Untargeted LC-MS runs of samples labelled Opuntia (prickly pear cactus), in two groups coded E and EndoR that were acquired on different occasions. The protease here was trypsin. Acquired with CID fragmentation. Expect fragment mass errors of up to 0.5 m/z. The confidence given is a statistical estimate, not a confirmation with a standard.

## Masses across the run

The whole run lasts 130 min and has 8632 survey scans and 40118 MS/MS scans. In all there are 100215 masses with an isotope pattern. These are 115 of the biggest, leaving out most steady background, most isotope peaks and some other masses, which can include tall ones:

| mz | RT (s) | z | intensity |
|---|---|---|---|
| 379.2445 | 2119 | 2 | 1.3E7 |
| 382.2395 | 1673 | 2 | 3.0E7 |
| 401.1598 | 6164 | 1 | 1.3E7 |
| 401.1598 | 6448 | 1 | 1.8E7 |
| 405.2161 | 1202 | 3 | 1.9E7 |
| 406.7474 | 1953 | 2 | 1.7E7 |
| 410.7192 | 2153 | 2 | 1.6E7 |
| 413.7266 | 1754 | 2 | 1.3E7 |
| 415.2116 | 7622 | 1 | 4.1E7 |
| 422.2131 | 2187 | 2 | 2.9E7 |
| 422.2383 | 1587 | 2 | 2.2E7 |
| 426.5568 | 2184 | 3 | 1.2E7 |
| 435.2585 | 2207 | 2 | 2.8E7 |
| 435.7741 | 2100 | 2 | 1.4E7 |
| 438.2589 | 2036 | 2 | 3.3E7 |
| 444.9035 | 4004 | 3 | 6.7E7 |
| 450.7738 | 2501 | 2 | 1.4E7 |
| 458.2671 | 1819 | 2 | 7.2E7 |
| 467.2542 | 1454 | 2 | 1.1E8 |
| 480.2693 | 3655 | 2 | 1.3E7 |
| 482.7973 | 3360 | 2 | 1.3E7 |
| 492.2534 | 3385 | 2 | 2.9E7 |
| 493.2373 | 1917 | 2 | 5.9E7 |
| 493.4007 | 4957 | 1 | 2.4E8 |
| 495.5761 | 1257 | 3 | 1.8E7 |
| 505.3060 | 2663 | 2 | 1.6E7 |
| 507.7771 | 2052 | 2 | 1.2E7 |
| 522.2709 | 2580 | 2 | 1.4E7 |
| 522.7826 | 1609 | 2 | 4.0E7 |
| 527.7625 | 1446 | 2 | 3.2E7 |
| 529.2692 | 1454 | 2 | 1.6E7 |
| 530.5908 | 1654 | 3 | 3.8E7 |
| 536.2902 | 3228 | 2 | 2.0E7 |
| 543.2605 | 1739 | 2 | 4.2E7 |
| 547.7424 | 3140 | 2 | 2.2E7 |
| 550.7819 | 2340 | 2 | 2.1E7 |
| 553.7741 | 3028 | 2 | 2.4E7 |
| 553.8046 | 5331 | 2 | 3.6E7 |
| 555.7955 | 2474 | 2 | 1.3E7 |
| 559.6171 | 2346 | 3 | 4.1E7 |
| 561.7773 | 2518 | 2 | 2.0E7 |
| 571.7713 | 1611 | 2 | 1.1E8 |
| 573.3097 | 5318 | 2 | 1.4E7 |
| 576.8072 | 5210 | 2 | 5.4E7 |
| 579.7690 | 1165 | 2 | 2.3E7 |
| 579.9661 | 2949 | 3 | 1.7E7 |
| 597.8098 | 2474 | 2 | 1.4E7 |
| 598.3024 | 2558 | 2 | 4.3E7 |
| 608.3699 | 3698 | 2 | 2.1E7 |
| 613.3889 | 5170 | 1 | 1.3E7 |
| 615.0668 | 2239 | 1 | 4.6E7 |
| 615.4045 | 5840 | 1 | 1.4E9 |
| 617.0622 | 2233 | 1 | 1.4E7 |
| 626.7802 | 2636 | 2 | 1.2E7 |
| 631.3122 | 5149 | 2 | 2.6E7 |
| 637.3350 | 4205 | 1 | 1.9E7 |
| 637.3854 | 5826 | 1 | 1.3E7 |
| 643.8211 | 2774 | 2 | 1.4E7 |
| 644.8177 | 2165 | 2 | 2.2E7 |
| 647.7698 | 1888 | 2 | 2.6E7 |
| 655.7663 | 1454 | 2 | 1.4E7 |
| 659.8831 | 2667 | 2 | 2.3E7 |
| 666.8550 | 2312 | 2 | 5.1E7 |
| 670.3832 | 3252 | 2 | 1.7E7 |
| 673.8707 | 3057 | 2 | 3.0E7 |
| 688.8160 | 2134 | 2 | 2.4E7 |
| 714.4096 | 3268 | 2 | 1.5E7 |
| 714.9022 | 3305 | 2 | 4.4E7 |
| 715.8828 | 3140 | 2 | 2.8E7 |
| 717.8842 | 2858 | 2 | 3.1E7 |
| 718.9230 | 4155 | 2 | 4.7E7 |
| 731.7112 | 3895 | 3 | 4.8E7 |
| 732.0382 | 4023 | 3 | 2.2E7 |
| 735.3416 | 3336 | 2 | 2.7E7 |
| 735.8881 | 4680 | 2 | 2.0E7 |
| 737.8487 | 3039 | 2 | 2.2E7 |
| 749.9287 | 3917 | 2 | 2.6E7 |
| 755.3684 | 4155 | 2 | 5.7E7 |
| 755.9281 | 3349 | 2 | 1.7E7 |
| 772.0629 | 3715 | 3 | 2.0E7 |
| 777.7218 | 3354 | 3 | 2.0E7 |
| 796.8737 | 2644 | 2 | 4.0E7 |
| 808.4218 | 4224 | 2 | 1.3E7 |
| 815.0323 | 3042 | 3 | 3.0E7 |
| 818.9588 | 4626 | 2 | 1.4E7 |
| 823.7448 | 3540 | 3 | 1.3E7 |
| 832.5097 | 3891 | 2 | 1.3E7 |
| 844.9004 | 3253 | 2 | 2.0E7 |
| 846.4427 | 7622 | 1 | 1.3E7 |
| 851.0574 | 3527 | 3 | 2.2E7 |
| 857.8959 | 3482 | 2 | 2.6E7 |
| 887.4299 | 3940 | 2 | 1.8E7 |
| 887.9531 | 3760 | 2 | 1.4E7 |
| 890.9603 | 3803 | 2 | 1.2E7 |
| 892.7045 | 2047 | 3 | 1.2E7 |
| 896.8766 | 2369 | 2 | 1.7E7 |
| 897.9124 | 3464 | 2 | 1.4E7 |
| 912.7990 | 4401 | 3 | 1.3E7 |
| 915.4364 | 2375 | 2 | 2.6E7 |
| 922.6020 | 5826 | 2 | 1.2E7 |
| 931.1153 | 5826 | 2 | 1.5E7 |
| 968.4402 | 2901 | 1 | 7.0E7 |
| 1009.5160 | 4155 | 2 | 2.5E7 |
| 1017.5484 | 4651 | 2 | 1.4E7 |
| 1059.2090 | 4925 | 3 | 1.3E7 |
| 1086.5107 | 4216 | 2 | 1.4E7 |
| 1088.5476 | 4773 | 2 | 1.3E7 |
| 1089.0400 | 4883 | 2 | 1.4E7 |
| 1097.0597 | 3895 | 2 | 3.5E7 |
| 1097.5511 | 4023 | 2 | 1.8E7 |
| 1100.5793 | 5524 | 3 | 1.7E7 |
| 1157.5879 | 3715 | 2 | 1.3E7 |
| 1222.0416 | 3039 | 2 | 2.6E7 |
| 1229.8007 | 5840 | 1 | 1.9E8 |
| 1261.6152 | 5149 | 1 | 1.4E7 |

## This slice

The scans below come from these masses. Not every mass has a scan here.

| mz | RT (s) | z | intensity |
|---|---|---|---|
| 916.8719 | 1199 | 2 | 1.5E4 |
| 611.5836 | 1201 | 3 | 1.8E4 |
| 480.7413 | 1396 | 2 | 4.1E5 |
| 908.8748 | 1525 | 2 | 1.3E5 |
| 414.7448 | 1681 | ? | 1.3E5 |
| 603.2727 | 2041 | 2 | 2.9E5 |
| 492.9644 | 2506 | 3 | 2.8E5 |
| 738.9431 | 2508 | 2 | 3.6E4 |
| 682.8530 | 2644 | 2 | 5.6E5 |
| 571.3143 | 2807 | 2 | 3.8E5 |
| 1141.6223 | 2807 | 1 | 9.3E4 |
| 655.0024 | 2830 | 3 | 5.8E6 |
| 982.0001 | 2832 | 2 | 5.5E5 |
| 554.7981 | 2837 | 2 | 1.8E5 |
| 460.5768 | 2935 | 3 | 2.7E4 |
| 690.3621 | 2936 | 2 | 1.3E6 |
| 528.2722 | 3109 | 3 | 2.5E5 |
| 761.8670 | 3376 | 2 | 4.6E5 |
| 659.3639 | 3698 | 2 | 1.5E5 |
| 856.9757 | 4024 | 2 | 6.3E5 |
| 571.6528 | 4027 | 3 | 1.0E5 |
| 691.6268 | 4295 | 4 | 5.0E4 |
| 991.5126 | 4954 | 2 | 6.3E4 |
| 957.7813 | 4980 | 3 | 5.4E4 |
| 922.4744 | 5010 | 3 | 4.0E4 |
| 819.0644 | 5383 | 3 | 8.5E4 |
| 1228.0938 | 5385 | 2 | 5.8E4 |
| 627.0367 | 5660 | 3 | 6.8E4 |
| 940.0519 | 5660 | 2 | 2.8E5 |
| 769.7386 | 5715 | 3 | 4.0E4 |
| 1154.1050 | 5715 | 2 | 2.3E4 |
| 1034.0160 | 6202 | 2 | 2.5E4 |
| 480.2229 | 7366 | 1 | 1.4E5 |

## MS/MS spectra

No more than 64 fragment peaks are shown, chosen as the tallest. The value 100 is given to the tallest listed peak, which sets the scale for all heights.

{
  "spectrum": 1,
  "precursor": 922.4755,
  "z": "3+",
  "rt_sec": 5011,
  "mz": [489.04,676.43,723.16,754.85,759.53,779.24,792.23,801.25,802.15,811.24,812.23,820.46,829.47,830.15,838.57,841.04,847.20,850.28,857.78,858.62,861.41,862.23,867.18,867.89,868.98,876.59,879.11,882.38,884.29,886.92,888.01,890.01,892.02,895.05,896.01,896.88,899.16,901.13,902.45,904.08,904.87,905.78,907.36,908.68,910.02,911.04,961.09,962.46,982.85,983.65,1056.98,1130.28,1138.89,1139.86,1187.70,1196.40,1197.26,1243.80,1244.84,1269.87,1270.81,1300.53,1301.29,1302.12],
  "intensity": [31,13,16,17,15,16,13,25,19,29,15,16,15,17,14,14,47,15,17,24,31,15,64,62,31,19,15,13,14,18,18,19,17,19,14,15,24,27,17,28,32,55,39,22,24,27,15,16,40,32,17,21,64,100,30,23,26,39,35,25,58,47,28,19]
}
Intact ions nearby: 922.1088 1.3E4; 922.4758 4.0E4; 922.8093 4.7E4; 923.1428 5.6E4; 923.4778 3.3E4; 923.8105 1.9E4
Fragment ions:
489.04  y4 or b4
754.85  b13++
801.25  y7
811.24  b14++
847.20  y15++ or y22+++
867.89  b15++
904.87  y16++
982.85  b17++
1138.89  y20++ or b20++
1187.70  b21++
1196.40  y21++
1243.80  b22++
1269.87  y22++
1300.53  b23++
Best candidate: LLFDPEQNDEHIGILDDPSKPIIF (secure, 99%)

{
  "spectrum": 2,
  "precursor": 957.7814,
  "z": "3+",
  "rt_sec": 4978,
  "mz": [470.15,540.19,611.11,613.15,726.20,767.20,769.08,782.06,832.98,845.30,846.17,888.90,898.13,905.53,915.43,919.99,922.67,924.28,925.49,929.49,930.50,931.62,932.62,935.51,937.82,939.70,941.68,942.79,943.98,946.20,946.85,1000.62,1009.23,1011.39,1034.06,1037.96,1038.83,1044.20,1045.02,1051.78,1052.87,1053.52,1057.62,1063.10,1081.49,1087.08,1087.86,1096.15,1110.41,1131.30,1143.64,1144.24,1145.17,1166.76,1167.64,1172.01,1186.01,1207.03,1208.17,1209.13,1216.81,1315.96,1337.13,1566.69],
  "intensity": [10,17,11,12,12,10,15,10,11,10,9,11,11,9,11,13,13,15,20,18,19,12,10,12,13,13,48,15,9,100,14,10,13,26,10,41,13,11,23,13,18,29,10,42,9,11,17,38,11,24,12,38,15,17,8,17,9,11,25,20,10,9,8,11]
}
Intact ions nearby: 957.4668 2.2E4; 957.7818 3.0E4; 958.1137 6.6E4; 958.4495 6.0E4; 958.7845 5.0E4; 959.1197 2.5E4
Fragment ions:
540.19  y4
611.11  y5
767.20  y7
905.53  b16-H2O++
930.50  y8
931.62  y8 13C
1044.20  b18-H2O++ or y9
1052.87  b18++
1081.49  b19++ or a10
1131.30  b20++
1166.76  b21++
Best candidate: MGYAPEEETTVLELTYNYGVAEYTK (probable, 90%)

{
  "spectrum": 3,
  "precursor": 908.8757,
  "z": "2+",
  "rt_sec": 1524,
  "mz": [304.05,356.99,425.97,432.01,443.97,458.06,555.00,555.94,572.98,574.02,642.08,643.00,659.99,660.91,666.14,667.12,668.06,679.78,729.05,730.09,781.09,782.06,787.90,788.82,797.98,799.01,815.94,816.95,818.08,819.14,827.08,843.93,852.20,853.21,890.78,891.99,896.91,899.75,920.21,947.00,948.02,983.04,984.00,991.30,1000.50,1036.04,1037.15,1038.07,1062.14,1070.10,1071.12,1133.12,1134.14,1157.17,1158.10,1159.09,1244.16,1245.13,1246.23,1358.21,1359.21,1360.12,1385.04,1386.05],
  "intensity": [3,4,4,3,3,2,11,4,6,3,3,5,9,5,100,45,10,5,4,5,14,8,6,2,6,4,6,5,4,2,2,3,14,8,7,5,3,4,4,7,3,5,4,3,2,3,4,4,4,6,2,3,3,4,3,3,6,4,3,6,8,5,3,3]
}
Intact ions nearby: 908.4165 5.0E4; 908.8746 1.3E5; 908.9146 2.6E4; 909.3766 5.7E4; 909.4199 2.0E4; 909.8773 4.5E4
Fragment ions:
304.05  y2
356.99  b3
425.97  b4-H2O
432.01  y3
443.97  b4
555.00  b5-H2O
572.98  b5
642.08  b6-H2O
643.00  b6-NH3
659.99  b6
660.91  b6 13C
666.14  y5
667.12  y5 13C
729.05  b7-H2O
730.09  b7-NH3
781.09  y6
782.06  y6 13C
852.20  y7
853.21  y7 13C
1133.12  b11-H2O
1157.17  y10
1158.10  y10 13C
Best candidate: (+42.01)-AENSESSSMADPHQER (secure, 99%)

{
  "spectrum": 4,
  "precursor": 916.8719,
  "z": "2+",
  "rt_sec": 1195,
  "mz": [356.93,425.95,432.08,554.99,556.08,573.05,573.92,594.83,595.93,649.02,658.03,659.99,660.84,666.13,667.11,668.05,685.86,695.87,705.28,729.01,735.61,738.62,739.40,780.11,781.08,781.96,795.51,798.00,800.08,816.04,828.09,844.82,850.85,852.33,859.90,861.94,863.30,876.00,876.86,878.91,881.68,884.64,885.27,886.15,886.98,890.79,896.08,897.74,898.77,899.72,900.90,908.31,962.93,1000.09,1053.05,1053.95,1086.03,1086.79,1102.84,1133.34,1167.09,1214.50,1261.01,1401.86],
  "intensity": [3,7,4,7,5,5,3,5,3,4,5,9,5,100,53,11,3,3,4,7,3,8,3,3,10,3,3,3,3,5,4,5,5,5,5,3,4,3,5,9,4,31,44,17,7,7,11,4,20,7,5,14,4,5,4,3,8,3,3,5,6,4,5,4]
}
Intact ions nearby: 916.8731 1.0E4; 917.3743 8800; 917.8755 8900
Relative to scan 3, the neutral mass is about 15.99 Da heavier. The peaks in common include scan 3's b3, b5, b6, y3, y5, y6 and y7.
Fragment ions:
356.93  b3
425.95  b4-H2O
432.08  y3
554.99  b5-H2O
573.05  b5
649.02  y5-NH3
659.99  b6
660.84  b6 13C
666.13  y5
667.11  y5 13C
729.01  b7-H2O
738.62  y13++
781.08  y6
781.96  y6 13C
816.04  b8-H2O
852.33  y7
1167.09  b11
Best candidate: (+42.01)-AENSESSSM(+15.99)ADPHQER (secure, 99%)

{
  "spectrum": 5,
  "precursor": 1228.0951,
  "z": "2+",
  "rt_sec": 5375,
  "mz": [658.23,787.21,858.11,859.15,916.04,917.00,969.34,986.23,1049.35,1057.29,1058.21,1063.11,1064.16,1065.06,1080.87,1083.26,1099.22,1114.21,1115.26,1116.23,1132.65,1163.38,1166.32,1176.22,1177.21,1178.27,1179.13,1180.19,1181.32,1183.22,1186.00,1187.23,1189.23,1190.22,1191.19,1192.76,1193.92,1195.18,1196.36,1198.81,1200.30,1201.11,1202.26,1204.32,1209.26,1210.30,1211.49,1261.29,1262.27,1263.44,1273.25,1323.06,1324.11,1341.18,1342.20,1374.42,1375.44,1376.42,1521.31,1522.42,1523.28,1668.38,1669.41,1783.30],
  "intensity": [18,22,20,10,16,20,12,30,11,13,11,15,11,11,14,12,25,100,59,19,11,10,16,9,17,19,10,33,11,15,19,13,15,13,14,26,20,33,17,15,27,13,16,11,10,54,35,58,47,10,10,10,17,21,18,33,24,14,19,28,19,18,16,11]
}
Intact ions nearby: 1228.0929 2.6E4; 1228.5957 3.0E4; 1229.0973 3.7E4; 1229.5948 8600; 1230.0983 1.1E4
Fragment ions:
658.23  y6
787.21  y7
858.11  y8
859.15  y8 13C
916.04  b8-H2O
917.00  b8-NH3
986.23  y9
1049.35  y19++
1057.29  y10
1058.21  y10 13C
1063.11  b9-H2O
1114.21  y11
1115.26  y11 13C
1163.38  y21++
1166.32  a10
1176.22  b10-H2O
1177.21  b10-NH3
1261.29  y12
1262.27  y12 13C
1341.18  b11
1342.20  b11 13C
1374.42  y13
1375.44  y13 13C
1521.31  y14
1668.38  b15 or y15
Best candidate: EEVGEENFFLFGAQAEEIAGLR (secure, 99%)

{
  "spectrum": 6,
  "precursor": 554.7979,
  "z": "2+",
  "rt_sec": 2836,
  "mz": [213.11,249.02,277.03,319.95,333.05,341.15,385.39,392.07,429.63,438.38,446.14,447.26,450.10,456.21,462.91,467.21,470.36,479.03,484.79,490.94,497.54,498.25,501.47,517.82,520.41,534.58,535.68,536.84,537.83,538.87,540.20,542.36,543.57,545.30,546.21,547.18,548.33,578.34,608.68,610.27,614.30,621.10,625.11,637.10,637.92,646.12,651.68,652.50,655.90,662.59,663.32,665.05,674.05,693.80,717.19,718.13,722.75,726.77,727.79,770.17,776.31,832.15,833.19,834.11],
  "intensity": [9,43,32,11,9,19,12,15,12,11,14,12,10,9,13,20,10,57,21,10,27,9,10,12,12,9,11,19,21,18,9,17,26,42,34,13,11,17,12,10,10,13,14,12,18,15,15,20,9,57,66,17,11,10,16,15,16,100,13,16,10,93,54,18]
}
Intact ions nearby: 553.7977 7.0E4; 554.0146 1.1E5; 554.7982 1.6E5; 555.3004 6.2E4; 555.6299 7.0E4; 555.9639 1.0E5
Fragment ions:
249.02  a2
277.03  b2
333.05  y3
392.07  b3
446.14  y4
462.91  b4
545.30  prec-H2O++
646.12  y6
663.32  b6
717.19  y7
776.31  b7
832.15  y8
833.19  y8 13C
Best candidate: LYDASLLEGK (secure, 99%)

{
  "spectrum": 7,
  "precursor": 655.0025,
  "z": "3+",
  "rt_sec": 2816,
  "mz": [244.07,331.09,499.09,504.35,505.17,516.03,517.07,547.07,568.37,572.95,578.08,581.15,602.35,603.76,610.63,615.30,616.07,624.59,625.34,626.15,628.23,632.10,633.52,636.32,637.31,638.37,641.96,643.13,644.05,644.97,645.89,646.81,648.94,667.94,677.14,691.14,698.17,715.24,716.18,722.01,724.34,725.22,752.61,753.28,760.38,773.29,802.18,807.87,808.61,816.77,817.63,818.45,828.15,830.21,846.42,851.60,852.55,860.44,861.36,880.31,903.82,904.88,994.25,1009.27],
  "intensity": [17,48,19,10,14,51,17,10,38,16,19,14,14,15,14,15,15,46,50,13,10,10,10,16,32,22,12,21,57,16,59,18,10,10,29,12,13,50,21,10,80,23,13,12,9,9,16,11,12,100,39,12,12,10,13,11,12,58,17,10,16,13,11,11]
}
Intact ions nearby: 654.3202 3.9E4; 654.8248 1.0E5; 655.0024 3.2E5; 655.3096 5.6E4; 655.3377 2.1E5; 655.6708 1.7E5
Fragment ions:
244.07  y2
331.09  y3
516.03  y5
517.07  y5 13C
568.37  b10++
581.15  y11++
624.59  b11++
644.05  y6
644.97  y6 13C
648.94  prec-H2O+++
715.24  y7
716.18  y7 13C
722.01  y14++
724.34  b13++
753.28  b14++
816.77  b15++
860.44  b16++
Best candidate: YDKNPALFGELAQGQSPK (secure, 99%)

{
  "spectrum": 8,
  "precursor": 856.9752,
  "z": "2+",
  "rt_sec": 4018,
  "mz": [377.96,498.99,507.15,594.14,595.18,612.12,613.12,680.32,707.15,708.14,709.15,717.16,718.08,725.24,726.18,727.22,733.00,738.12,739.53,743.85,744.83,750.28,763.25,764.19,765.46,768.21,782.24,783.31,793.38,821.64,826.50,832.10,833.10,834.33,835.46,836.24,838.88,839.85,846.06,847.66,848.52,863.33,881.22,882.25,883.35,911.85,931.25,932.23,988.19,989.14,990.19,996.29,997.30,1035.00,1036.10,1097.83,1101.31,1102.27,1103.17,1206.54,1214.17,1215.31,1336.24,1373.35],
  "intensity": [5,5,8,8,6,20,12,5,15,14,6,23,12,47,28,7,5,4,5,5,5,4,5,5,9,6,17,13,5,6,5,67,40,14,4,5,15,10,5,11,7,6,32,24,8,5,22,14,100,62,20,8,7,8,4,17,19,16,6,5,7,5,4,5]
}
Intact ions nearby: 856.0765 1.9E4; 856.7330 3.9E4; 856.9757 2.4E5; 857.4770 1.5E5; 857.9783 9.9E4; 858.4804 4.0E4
Fragment ions:
377.96  y4
498.99  b5
507.15  y5
594.14  b6-H2O
612.12  b6
707.15  b7-H2O
717.16  y7
718.08  y7 13C
725.24  b7
726.18  b7 13C
764.19  b8-H2O
782.24  b8
832.10  y8
833.10  y8 13C
847.66  prec-H2O++
863.33  b9-H2O
881.22  b9
931.25  y9
932.23  y9 13C
988.19  y10
989.14  y10 13C
996.29  b10
997.30  b10 13C
1101.31  y11
1102.27  y11 13C
1206.54  b12
Best candidate: VQISALIGVDPIEGSSK (secure, 99%)

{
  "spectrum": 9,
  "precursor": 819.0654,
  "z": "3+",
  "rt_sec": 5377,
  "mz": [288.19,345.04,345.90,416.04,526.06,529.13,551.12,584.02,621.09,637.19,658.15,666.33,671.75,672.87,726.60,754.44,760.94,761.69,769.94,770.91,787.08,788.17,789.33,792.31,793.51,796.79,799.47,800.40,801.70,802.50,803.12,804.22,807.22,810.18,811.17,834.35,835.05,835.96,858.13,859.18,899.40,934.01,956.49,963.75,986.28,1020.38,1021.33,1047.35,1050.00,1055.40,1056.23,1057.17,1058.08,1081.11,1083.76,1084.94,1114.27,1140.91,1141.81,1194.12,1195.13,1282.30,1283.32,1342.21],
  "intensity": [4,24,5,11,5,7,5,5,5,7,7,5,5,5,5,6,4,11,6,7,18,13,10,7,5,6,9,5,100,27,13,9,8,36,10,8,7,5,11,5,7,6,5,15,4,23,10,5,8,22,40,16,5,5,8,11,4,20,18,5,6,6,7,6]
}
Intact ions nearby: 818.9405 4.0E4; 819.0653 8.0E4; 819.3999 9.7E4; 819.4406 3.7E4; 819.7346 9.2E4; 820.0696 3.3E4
The same neutral mass as scan 5, at another charge and at about the same time. Recurring here: that scan's y6, y8, y9 and y11.
Fragment ions:
345.04  y3
416.04  y4
526.06  b5-H2O
529.13  y5
658.15  y6
672.87  b6
761.69  y14++
787.08  b7 or y7
799.47  b14++
858.13  y8
859.18  y8 13C
899.40  b16++
934.01  b8
956.49  y17++
963.75  b17++
986.28  y9
1020.38  b18++
1056.23  b19++
1081.11  b9
1084.94  b20++
1114.27  y11
1140.91  b21++
Best candidate: EEVGEENFFLFGAQAEEIAGLR (secure, 99%)

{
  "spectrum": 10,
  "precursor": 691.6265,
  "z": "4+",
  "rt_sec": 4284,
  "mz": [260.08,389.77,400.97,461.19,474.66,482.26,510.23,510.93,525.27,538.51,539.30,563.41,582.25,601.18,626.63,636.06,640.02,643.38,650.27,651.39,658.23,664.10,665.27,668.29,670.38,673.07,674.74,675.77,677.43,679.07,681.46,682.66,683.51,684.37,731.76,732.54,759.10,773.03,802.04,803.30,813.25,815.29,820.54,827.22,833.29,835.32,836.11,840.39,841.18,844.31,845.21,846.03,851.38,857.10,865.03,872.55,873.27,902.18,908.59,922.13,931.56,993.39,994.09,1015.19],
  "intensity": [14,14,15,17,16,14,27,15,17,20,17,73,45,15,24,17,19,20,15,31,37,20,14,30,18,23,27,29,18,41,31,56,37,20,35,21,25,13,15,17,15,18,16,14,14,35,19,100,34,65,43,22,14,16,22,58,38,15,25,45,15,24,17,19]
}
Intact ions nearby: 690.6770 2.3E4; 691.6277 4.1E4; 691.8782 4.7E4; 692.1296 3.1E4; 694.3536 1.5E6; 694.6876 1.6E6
Fragment ions:
260.08  y2
389.77  b7++
563.41  y17+++
651.39  b14++
670.38  y6-H2O
731.76  y14++
835.32  b8
844.31  y17++
865.03  b19++
873.27  y18++ or b27+++
908.59  y19++
993.39  y21++
Best candidate: PFPSHVIGLAGPGAGAAEVIPHIEADLK (secure, 99%)

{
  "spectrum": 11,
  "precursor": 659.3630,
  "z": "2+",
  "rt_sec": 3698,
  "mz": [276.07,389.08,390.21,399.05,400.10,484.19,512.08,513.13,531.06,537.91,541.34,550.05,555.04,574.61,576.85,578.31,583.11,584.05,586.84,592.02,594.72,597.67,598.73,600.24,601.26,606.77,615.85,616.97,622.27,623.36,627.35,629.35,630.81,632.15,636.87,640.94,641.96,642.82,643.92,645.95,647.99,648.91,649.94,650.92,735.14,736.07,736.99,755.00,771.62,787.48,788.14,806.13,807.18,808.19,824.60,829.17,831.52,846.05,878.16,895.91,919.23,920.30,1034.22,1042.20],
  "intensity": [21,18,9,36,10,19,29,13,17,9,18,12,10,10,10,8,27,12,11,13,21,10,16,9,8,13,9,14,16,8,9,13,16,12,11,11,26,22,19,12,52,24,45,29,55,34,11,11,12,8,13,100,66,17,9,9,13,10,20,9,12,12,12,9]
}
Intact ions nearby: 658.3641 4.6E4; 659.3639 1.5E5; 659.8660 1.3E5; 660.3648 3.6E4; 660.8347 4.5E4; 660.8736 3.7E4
Fragment ions:
276.07  y2
389.08  y3
399.05  b4
400.10  b4 13C
484.19  a5
512.08  b5
513.13  b5 13C
583.11  b6
584.05  b6 13C
647.99  y5
648.91  y5 13C
649.94  prec-H2O++
735.14  y6
736.07  y6 13C
806.13  y7
807.18  y7 13C
919.23  y8
1034.22  y9
Best candidate: LGLDIASC(+57.02)VITR (secure, 99%)

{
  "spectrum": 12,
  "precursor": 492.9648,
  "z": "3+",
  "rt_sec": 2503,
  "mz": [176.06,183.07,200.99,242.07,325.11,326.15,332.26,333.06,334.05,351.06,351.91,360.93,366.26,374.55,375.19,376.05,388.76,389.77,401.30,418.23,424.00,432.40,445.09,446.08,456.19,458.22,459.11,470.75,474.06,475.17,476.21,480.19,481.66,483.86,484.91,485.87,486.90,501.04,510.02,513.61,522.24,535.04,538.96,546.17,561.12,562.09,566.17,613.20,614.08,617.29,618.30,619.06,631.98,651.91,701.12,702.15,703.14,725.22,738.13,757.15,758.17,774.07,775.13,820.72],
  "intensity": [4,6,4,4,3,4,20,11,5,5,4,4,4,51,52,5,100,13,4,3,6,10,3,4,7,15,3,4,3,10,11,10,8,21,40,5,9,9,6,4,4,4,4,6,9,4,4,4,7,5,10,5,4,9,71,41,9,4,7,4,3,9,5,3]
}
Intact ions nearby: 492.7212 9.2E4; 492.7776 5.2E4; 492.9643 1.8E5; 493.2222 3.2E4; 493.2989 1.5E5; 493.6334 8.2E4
Fragment ions:
242.07  b2
332.26  b6++
351.06  y6++
388.76  b7++
432.40  b8++
456.19  y8++
480.19  b9-NH3++ or b9-H2O++
486.90  prec-H2O+++
501.04  y4
561.12  y10-NH3++ or y10-H2O++
566.17  b5
614.08  y5
617.29  b11++
618.30  y11++
701.12  y6
702.15  y6 13C
Best candidate: IKPINPISIEQPK (secure, 98%)

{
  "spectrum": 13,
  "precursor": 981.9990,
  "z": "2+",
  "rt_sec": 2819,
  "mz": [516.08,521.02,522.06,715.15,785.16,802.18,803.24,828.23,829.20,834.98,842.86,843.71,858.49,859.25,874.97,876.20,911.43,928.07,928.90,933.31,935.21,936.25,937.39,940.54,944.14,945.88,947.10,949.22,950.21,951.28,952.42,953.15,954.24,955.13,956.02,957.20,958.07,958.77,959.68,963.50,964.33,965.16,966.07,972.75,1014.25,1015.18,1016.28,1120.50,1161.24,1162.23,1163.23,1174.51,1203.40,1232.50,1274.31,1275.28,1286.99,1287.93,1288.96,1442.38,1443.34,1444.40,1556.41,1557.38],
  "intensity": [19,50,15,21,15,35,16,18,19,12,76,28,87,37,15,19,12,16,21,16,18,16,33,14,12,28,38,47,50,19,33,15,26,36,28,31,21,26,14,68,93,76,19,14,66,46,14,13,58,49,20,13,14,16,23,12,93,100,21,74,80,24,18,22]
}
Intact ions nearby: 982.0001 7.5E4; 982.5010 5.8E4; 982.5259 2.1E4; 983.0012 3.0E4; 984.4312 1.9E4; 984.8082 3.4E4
Fragment ions:
516.08  y5
521.02  b4
522.06  b4 13C
715.15  y7
785.16  b7-NH3
802.18  b7
803.24  b7 13C
828.23  y8
842.86  y16++
949.22  b8
957.20  y9
958.07  y9 13C
972.75  prec-H2O++
1014.25  y10
1015.18  y10 13C
1161.24  y11
1162.23  y11 13C
1274.31  y12
1275.28  y12 13C
1442.38  y14
1443.34  y14 13C
Best candidate: YDKNPALFGELAQGQSPK (secure, 99%)

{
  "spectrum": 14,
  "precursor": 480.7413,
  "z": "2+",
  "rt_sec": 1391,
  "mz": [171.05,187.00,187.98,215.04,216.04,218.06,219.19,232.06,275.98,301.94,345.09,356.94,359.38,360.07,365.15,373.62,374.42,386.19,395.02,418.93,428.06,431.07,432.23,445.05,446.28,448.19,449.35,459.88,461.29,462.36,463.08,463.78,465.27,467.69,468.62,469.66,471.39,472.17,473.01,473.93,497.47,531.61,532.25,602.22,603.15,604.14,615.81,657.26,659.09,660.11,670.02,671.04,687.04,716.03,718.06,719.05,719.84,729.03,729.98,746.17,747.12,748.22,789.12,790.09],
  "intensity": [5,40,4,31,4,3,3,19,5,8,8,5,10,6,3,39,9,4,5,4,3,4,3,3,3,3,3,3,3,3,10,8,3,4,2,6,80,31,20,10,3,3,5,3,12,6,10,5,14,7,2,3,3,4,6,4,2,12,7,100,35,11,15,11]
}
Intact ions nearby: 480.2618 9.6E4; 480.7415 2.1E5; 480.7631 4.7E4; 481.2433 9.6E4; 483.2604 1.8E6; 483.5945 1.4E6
Fragment ions:
187.00  a2
215.04  b2
232.06  y2
301.94  b3
345.09  y3
373.62  y7++
471.39  prec-H2O++
602.22  y5
659.09  y6
660.11  y6 13C
729.03  b7
729.98  b7 13C
746.17  y7
747.12  y7 13C
Best candidate: DVSGEQLGR (secure, 98%)

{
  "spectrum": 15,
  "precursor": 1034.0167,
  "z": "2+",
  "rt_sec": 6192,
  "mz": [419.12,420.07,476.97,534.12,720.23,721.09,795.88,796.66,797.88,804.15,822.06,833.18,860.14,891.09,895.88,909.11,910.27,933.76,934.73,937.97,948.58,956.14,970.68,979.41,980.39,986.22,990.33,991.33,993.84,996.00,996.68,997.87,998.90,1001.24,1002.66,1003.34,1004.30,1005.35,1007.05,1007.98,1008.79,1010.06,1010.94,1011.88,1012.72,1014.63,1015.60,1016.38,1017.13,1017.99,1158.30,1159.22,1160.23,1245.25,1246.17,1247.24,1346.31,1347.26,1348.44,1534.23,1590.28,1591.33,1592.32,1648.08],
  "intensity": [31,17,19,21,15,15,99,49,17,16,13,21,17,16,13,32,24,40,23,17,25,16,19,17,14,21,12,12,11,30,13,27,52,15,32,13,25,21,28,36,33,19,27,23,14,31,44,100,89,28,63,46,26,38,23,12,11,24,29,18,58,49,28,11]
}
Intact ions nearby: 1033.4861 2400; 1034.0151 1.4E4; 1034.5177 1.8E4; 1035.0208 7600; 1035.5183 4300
Fragment ions:
419.12  y3
476.97  b4
534.12  y4
720.23  y5
721.09  b6
795.88  y13++
804.15  b7-H2O
822.06  b7
833.18  y6
860.14  y14++
891.09  b8-H2O
909.11  b8
933.76  y15++
990.33  y16++
1158.30  y9
1159.22  y9 13C
1245.25  y10
1246.17  y10 13C
1346.31  y11
1347.26  b12
Best candidate: SIFEPFTSPLDLWDPFR (secure, 99%)

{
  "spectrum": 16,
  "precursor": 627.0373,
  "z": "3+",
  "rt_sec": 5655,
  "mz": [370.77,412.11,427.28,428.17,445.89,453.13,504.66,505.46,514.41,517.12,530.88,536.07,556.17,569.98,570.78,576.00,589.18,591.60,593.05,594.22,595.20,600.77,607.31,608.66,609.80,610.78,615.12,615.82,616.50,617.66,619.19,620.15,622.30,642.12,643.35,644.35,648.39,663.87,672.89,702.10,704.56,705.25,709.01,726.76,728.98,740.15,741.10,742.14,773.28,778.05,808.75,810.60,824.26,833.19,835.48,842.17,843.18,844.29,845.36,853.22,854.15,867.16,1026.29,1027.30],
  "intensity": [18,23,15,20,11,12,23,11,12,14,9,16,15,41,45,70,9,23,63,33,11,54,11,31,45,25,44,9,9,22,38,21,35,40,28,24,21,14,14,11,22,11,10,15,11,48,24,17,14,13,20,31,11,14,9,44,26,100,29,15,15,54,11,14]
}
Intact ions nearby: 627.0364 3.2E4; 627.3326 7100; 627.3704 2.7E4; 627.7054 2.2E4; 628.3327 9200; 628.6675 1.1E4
Fragment ions:
427.28  y7++
428.17  b4
536.07  y4
570.78  b11++
576.00  y10++
593.05  y5
594.22  y5 13C
619.19  y11++
642.12  b6
740.15  y6
741.10  y6 13C
810.60  b15++
853.22  y7
867.16  b16++
1026.29  b10
Best candidate: ITNVTLSPSIIFGYLLK (secure, 99%)

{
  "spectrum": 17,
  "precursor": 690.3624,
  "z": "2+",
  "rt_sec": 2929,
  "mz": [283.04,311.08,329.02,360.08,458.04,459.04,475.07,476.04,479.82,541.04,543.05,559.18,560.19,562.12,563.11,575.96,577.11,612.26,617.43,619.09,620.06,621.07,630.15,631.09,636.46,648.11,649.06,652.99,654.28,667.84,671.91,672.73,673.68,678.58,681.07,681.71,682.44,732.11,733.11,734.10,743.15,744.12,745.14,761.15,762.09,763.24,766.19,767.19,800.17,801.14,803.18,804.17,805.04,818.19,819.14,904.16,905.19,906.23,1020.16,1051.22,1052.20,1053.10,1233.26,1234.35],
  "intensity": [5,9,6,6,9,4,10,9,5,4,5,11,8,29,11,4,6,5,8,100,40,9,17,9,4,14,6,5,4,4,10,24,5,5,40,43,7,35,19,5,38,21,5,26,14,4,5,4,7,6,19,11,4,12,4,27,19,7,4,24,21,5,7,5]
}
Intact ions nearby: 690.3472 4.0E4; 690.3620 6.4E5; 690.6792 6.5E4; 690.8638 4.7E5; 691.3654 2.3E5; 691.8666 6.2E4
Fragment ions:
311.08  b4-H2O
329.02  b4
360.08  y4
458.04  b5-H2O or y5-NH3
475.07  y5
476.04  b5
559.18  b6-H2O
562.12  y6
563.11  y6 13C
577.11  b6
619.09  y7
620.06  y7 13C
630.15  b7-H2O
631.09  b7-H2O 13C
648.11  b7
649.06  b7 13C
681.07  prec-H2O++
732.11  y8
733.11  y8 13C
743.15  b8-H2O
744.12  b8-H2O 13C
761.15  b8
762.09  b8 13C
800.17  b9-H2O
803.18  y9
804.17  y9 13C
818.19  b9
819.14  b9 13C
904.16  y10
1020.16  b11
1051.22  y11
Best candidate: AGTVFTALGSDGGVK (secure, 99%)

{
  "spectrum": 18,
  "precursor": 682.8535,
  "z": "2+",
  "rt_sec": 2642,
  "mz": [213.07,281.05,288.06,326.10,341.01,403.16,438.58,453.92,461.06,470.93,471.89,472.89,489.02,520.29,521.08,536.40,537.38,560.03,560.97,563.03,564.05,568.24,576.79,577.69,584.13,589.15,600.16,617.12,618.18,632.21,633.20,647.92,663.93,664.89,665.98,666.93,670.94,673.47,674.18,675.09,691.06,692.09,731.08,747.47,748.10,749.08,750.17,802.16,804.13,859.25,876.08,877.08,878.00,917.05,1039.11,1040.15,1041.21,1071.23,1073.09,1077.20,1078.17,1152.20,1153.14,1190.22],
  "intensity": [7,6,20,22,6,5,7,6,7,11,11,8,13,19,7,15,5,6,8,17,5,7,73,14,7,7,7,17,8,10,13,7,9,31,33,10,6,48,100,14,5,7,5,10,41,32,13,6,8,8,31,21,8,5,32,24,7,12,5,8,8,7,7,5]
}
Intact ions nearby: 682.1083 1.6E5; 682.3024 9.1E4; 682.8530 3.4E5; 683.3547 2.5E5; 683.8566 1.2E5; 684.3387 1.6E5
Fragment ions:
213.07  b2
288.06  y2
326.10  b3
403.16  y3
438.58  y7++
461.06  a4
470.93  b4-H2O
489.02  b4
520.29  y8++
563.03  y4
564.05  y4 13C
576.79  y9++
589.15  a5
600.16  b5-NH3
617.12  b5
618.18  b5 13C
633.20  y10++
673.47  prec-H2O++
691.06  y5
731.08  y6-NH3
748.10  y6
802.16  b7
859.25  y7-NH3
876.08  y7
877.08  y7 13C
1039.11  y8
1040.15  y8 13C
1077.20  b9
1152.20  y9
1190.22  b10
Best candidate: VLLYQGQC(+57.02)DLR (secure, 99%)

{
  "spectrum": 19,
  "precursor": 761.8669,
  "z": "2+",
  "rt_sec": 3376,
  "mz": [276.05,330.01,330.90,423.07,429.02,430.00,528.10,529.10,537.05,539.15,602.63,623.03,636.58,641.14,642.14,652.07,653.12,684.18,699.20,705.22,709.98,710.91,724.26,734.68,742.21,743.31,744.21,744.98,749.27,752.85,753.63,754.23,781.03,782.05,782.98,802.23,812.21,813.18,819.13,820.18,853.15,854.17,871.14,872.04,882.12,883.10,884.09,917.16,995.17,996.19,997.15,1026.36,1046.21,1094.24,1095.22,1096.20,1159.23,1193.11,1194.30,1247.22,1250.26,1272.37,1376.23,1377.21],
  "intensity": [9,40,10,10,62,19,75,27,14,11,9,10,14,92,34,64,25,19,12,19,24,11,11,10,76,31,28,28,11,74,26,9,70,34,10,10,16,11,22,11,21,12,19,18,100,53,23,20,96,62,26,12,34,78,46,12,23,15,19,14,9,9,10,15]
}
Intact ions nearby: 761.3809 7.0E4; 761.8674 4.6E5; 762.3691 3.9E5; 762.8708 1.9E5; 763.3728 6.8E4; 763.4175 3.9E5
Fragment ions:
276.05  y2
330.01  b3
423.07  y3
429.02  b4
430.00  b4 13C
528.10  b5
529.10  b5 13C
537.05  y4
641.14  b6
642.14  b6 13C
652.07  y5
653.12  y5 13C
724.26  b7-H2O
742.21  b7
743.31  b7 13C
752.85  prec-H2O++
781.03  y6
782.05  y6 13C
853.15  b8-H2O
854.17  b8-H2O 13C
871.14  b8
882.12  y7
883.10  y7 13C
995.17  y8
996.19  y8 13C
1094.24  y9
1095.22  y9 13C
Best candidate: DDVVVLTEDNFEK (secure, 99%)

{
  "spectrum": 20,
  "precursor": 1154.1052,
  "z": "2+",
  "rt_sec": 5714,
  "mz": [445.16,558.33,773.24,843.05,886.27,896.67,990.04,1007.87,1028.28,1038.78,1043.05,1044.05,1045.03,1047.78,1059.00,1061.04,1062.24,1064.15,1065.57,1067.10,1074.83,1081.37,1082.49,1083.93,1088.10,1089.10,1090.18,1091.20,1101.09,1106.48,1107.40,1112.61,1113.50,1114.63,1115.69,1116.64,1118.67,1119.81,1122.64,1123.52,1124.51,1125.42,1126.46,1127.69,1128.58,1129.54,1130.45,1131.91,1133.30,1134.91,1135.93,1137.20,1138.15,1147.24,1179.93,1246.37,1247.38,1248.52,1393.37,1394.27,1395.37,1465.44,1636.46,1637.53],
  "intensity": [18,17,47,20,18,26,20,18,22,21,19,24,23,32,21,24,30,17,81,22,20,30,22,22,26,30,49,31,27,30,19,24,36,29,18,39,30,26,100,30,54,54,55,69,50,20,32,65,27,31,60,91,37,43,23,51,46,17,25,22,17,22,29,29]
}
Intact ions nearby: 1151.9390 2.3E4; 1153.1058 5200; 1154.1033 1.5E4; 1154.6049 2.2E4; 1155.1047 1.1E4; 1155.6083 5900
Fragment ions:
445.16  y4
773.24  y7
843.05  b9
886.27  y8
1043.05  b11-H2O
1044.05  b11-NH3
1047.78  y21++
1061.04  b11
1090.18  y10
1091.20  y10 13C
1147.24  y11
1246.37  y12
1247.38  y12 13C
1393.37  y13
1394.27  y13 13C
1636.46  y16
1637.53  y16 13C
Best candidate: LVDTNGAGDAFVGGFLSQLLQGK (secure, 99%)

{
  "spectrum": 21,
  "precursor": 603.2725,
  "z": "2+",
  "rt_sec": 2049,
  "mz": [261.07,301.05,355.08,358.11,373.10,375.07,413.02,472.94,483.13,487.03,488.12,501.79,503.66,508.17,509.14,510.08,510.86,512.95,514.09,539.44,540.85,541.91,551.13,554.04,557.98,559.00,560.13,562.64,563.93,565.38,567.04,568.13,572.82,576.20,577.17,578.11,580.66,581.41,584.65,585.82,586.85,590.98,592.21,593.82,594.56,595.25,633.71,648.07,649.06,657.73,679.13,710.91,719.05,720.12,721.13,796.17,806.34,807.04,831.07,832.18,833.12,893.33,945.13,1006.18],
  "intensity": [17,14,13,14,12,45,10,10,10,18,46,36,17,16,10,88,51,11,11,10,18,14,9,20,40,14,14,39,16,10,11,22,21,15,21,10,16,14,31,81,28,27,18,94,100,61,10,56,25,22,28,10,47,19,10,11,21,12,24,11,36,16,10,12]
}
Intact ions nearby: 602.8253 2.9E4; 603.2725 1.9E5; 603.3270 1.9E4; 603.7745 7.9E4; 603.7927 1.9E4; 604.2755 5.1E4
Fragment ions:
261.07  y2
373.10  b3
375.07  y3
487.03  b4
488.12  y4
510.08  y8++
557.98  b5
559.00  b5 13C
593.82  prec-H2O++
648.07  y5
649.06  y5 13C
719.05  y6
720.12  y6 13C
831.07  b7
832.18  b7 13C
833.12  y7
945.13  b8
Best candidate: ADWNAC(+57.02)LNNK (secure, 99%)

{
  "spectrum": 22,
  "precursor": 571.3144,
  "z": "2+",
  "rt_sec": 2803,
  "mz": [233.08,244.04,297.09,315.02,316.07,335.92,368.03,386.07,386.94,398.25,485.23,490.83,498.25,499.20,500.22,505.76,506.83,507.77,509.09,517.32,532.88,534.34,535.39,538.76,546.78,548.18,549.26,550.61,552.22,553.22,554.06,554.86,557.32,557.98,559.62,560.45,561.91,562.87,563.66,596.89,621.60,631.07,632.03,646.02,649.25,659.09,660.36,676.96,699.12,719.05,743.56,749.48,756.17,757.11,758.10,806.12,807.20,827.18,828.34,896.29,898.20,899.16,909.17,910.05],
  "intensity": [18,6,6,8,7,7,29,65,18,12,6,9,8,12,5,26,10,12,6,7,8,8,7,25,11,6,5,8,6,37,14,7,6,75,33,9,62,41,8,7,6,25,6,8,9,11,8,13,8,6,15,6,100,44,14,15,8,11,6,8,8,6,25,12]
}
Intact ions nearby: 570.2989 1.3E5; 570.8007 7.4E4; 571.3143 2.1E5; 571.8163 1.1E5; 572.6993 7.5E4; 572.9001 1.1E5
Fragment ions:
233.08  y2
244.04  b3
297.09  b4-H2O
315.02  b4
368.03  b5-H2O
386.07  b5
386.94  b5 13C
561.91  prec-H2O++
659.09  y6
756.17  y7
757.11  y7 13C
827.18  y8
828.34  y8 13C
898.20  y9
909.17  b10
910.05  b10 13C
Best candidate: TAAAAPQQGLTI (probable, 90%)

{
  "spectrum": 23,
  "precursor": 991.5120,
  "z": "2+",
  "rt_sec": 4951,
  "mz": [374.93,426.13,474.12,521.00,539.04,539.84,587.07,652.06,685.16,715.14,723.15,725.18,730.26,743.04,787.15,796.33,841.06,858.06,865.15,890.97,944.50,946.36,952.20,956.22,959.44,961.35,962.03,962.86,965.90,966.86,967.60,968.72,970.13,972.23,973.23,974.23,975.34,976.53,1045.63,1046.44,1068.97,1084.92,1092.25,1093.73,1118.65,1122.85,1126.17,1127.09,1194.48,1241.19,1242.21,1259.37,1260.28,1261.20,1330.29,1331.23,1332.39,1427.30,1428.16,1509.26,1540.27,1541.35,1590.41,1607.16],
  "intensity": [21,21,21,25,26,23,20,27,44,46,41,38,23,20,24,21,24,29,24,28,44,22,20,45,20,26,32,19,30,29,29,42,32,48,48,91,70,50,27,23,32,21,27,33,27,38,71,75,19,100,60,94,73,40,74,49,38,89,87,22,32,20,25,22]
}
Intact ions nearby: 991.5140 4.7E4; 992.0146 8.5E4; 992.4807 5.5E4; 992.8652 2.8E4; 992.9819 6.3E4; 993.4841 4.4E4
Fragment ions: no ion series assigned
Best candidate: no confident match

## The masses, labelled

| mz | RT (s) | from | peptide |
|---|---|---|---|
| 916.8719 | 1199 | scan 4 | (+42.01)-AENSESSSM(+15.99)ADPHQER |
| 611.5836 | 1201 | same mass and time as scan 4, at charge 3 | (+42.01)-AENSESSSM(+15.99)ADPHQER |
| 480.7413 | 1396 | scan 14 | DVSGEQLGR |
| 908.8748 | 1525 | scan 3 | (+42.01)-AENSESSSMADPHQER |
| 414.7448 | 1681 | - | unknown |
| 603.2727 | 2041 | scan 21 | ADWNAC(+57.02)LNNK |
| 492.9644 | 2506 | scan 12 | IKPINPISIEQPK |
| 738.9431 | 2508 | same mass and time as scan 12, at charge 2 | IKPINPISIEQPK |
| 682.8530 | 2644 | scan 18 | VLLYQGQC(+57.02)DLR |
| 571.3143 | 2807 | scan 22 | TAAAAPQQGLTI |
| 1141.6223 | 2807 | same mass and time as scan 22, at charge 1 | TAAAAPQQGLTI |
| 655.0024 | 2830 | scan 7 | YDKNPALFGELAQGQSPK |
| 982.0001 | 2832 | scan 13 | YDKNPALFGELAQGQSPK |
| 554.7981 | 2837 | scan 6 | LYDASLLEGK |
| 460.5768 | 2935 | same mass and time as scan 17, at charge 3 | AGTVFTALGSDGGVK |
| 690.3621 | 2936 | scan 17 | AGTVFTALGSDGGVK |
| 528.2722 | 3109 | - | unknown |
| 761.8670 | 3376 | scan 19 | DDVVVLTEDNFEK |
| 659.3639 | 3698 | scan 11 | LGLDIASC(+57.02)VITR |
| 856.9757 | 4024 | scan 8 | VQISALIGVDPIEGSSK |
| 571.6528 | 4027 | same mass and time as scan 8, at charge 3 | VQISALIGVDPIEGSSK |
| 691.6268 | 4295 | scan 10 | PFPSHVIGLAGPGAGAAEVIPHIEADLK |
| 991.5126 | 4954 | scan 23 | unknown |
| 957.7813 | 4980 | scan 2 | MGYAPEEETTVLELTYNYGVAEYTK |
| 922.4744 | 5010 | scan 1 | LLFDPEQNDEHIGILDDPSKPIIF |
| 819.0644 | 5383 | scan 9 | EEVGEENFFLFGAQAEEIAGLR |
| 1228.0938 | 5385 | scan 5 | EEVGEENFFLFGAQAEEIAGLR |
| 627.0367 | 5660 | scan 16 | ITNVTLSPSIIFGYLLK |
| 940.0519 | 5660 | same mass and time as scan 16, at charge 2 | ITNVTLSPSIIFGYLLK |
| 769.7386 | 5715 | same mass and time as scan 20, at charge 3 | LVDTNGAGDAFVGGFLSQLLQGK |
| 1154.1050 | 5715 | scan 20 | LVDTNGAGDAFVGGFLSQLLQGK |
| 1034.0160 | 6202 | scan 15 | SIFEPFTSPLDLWDPFR |
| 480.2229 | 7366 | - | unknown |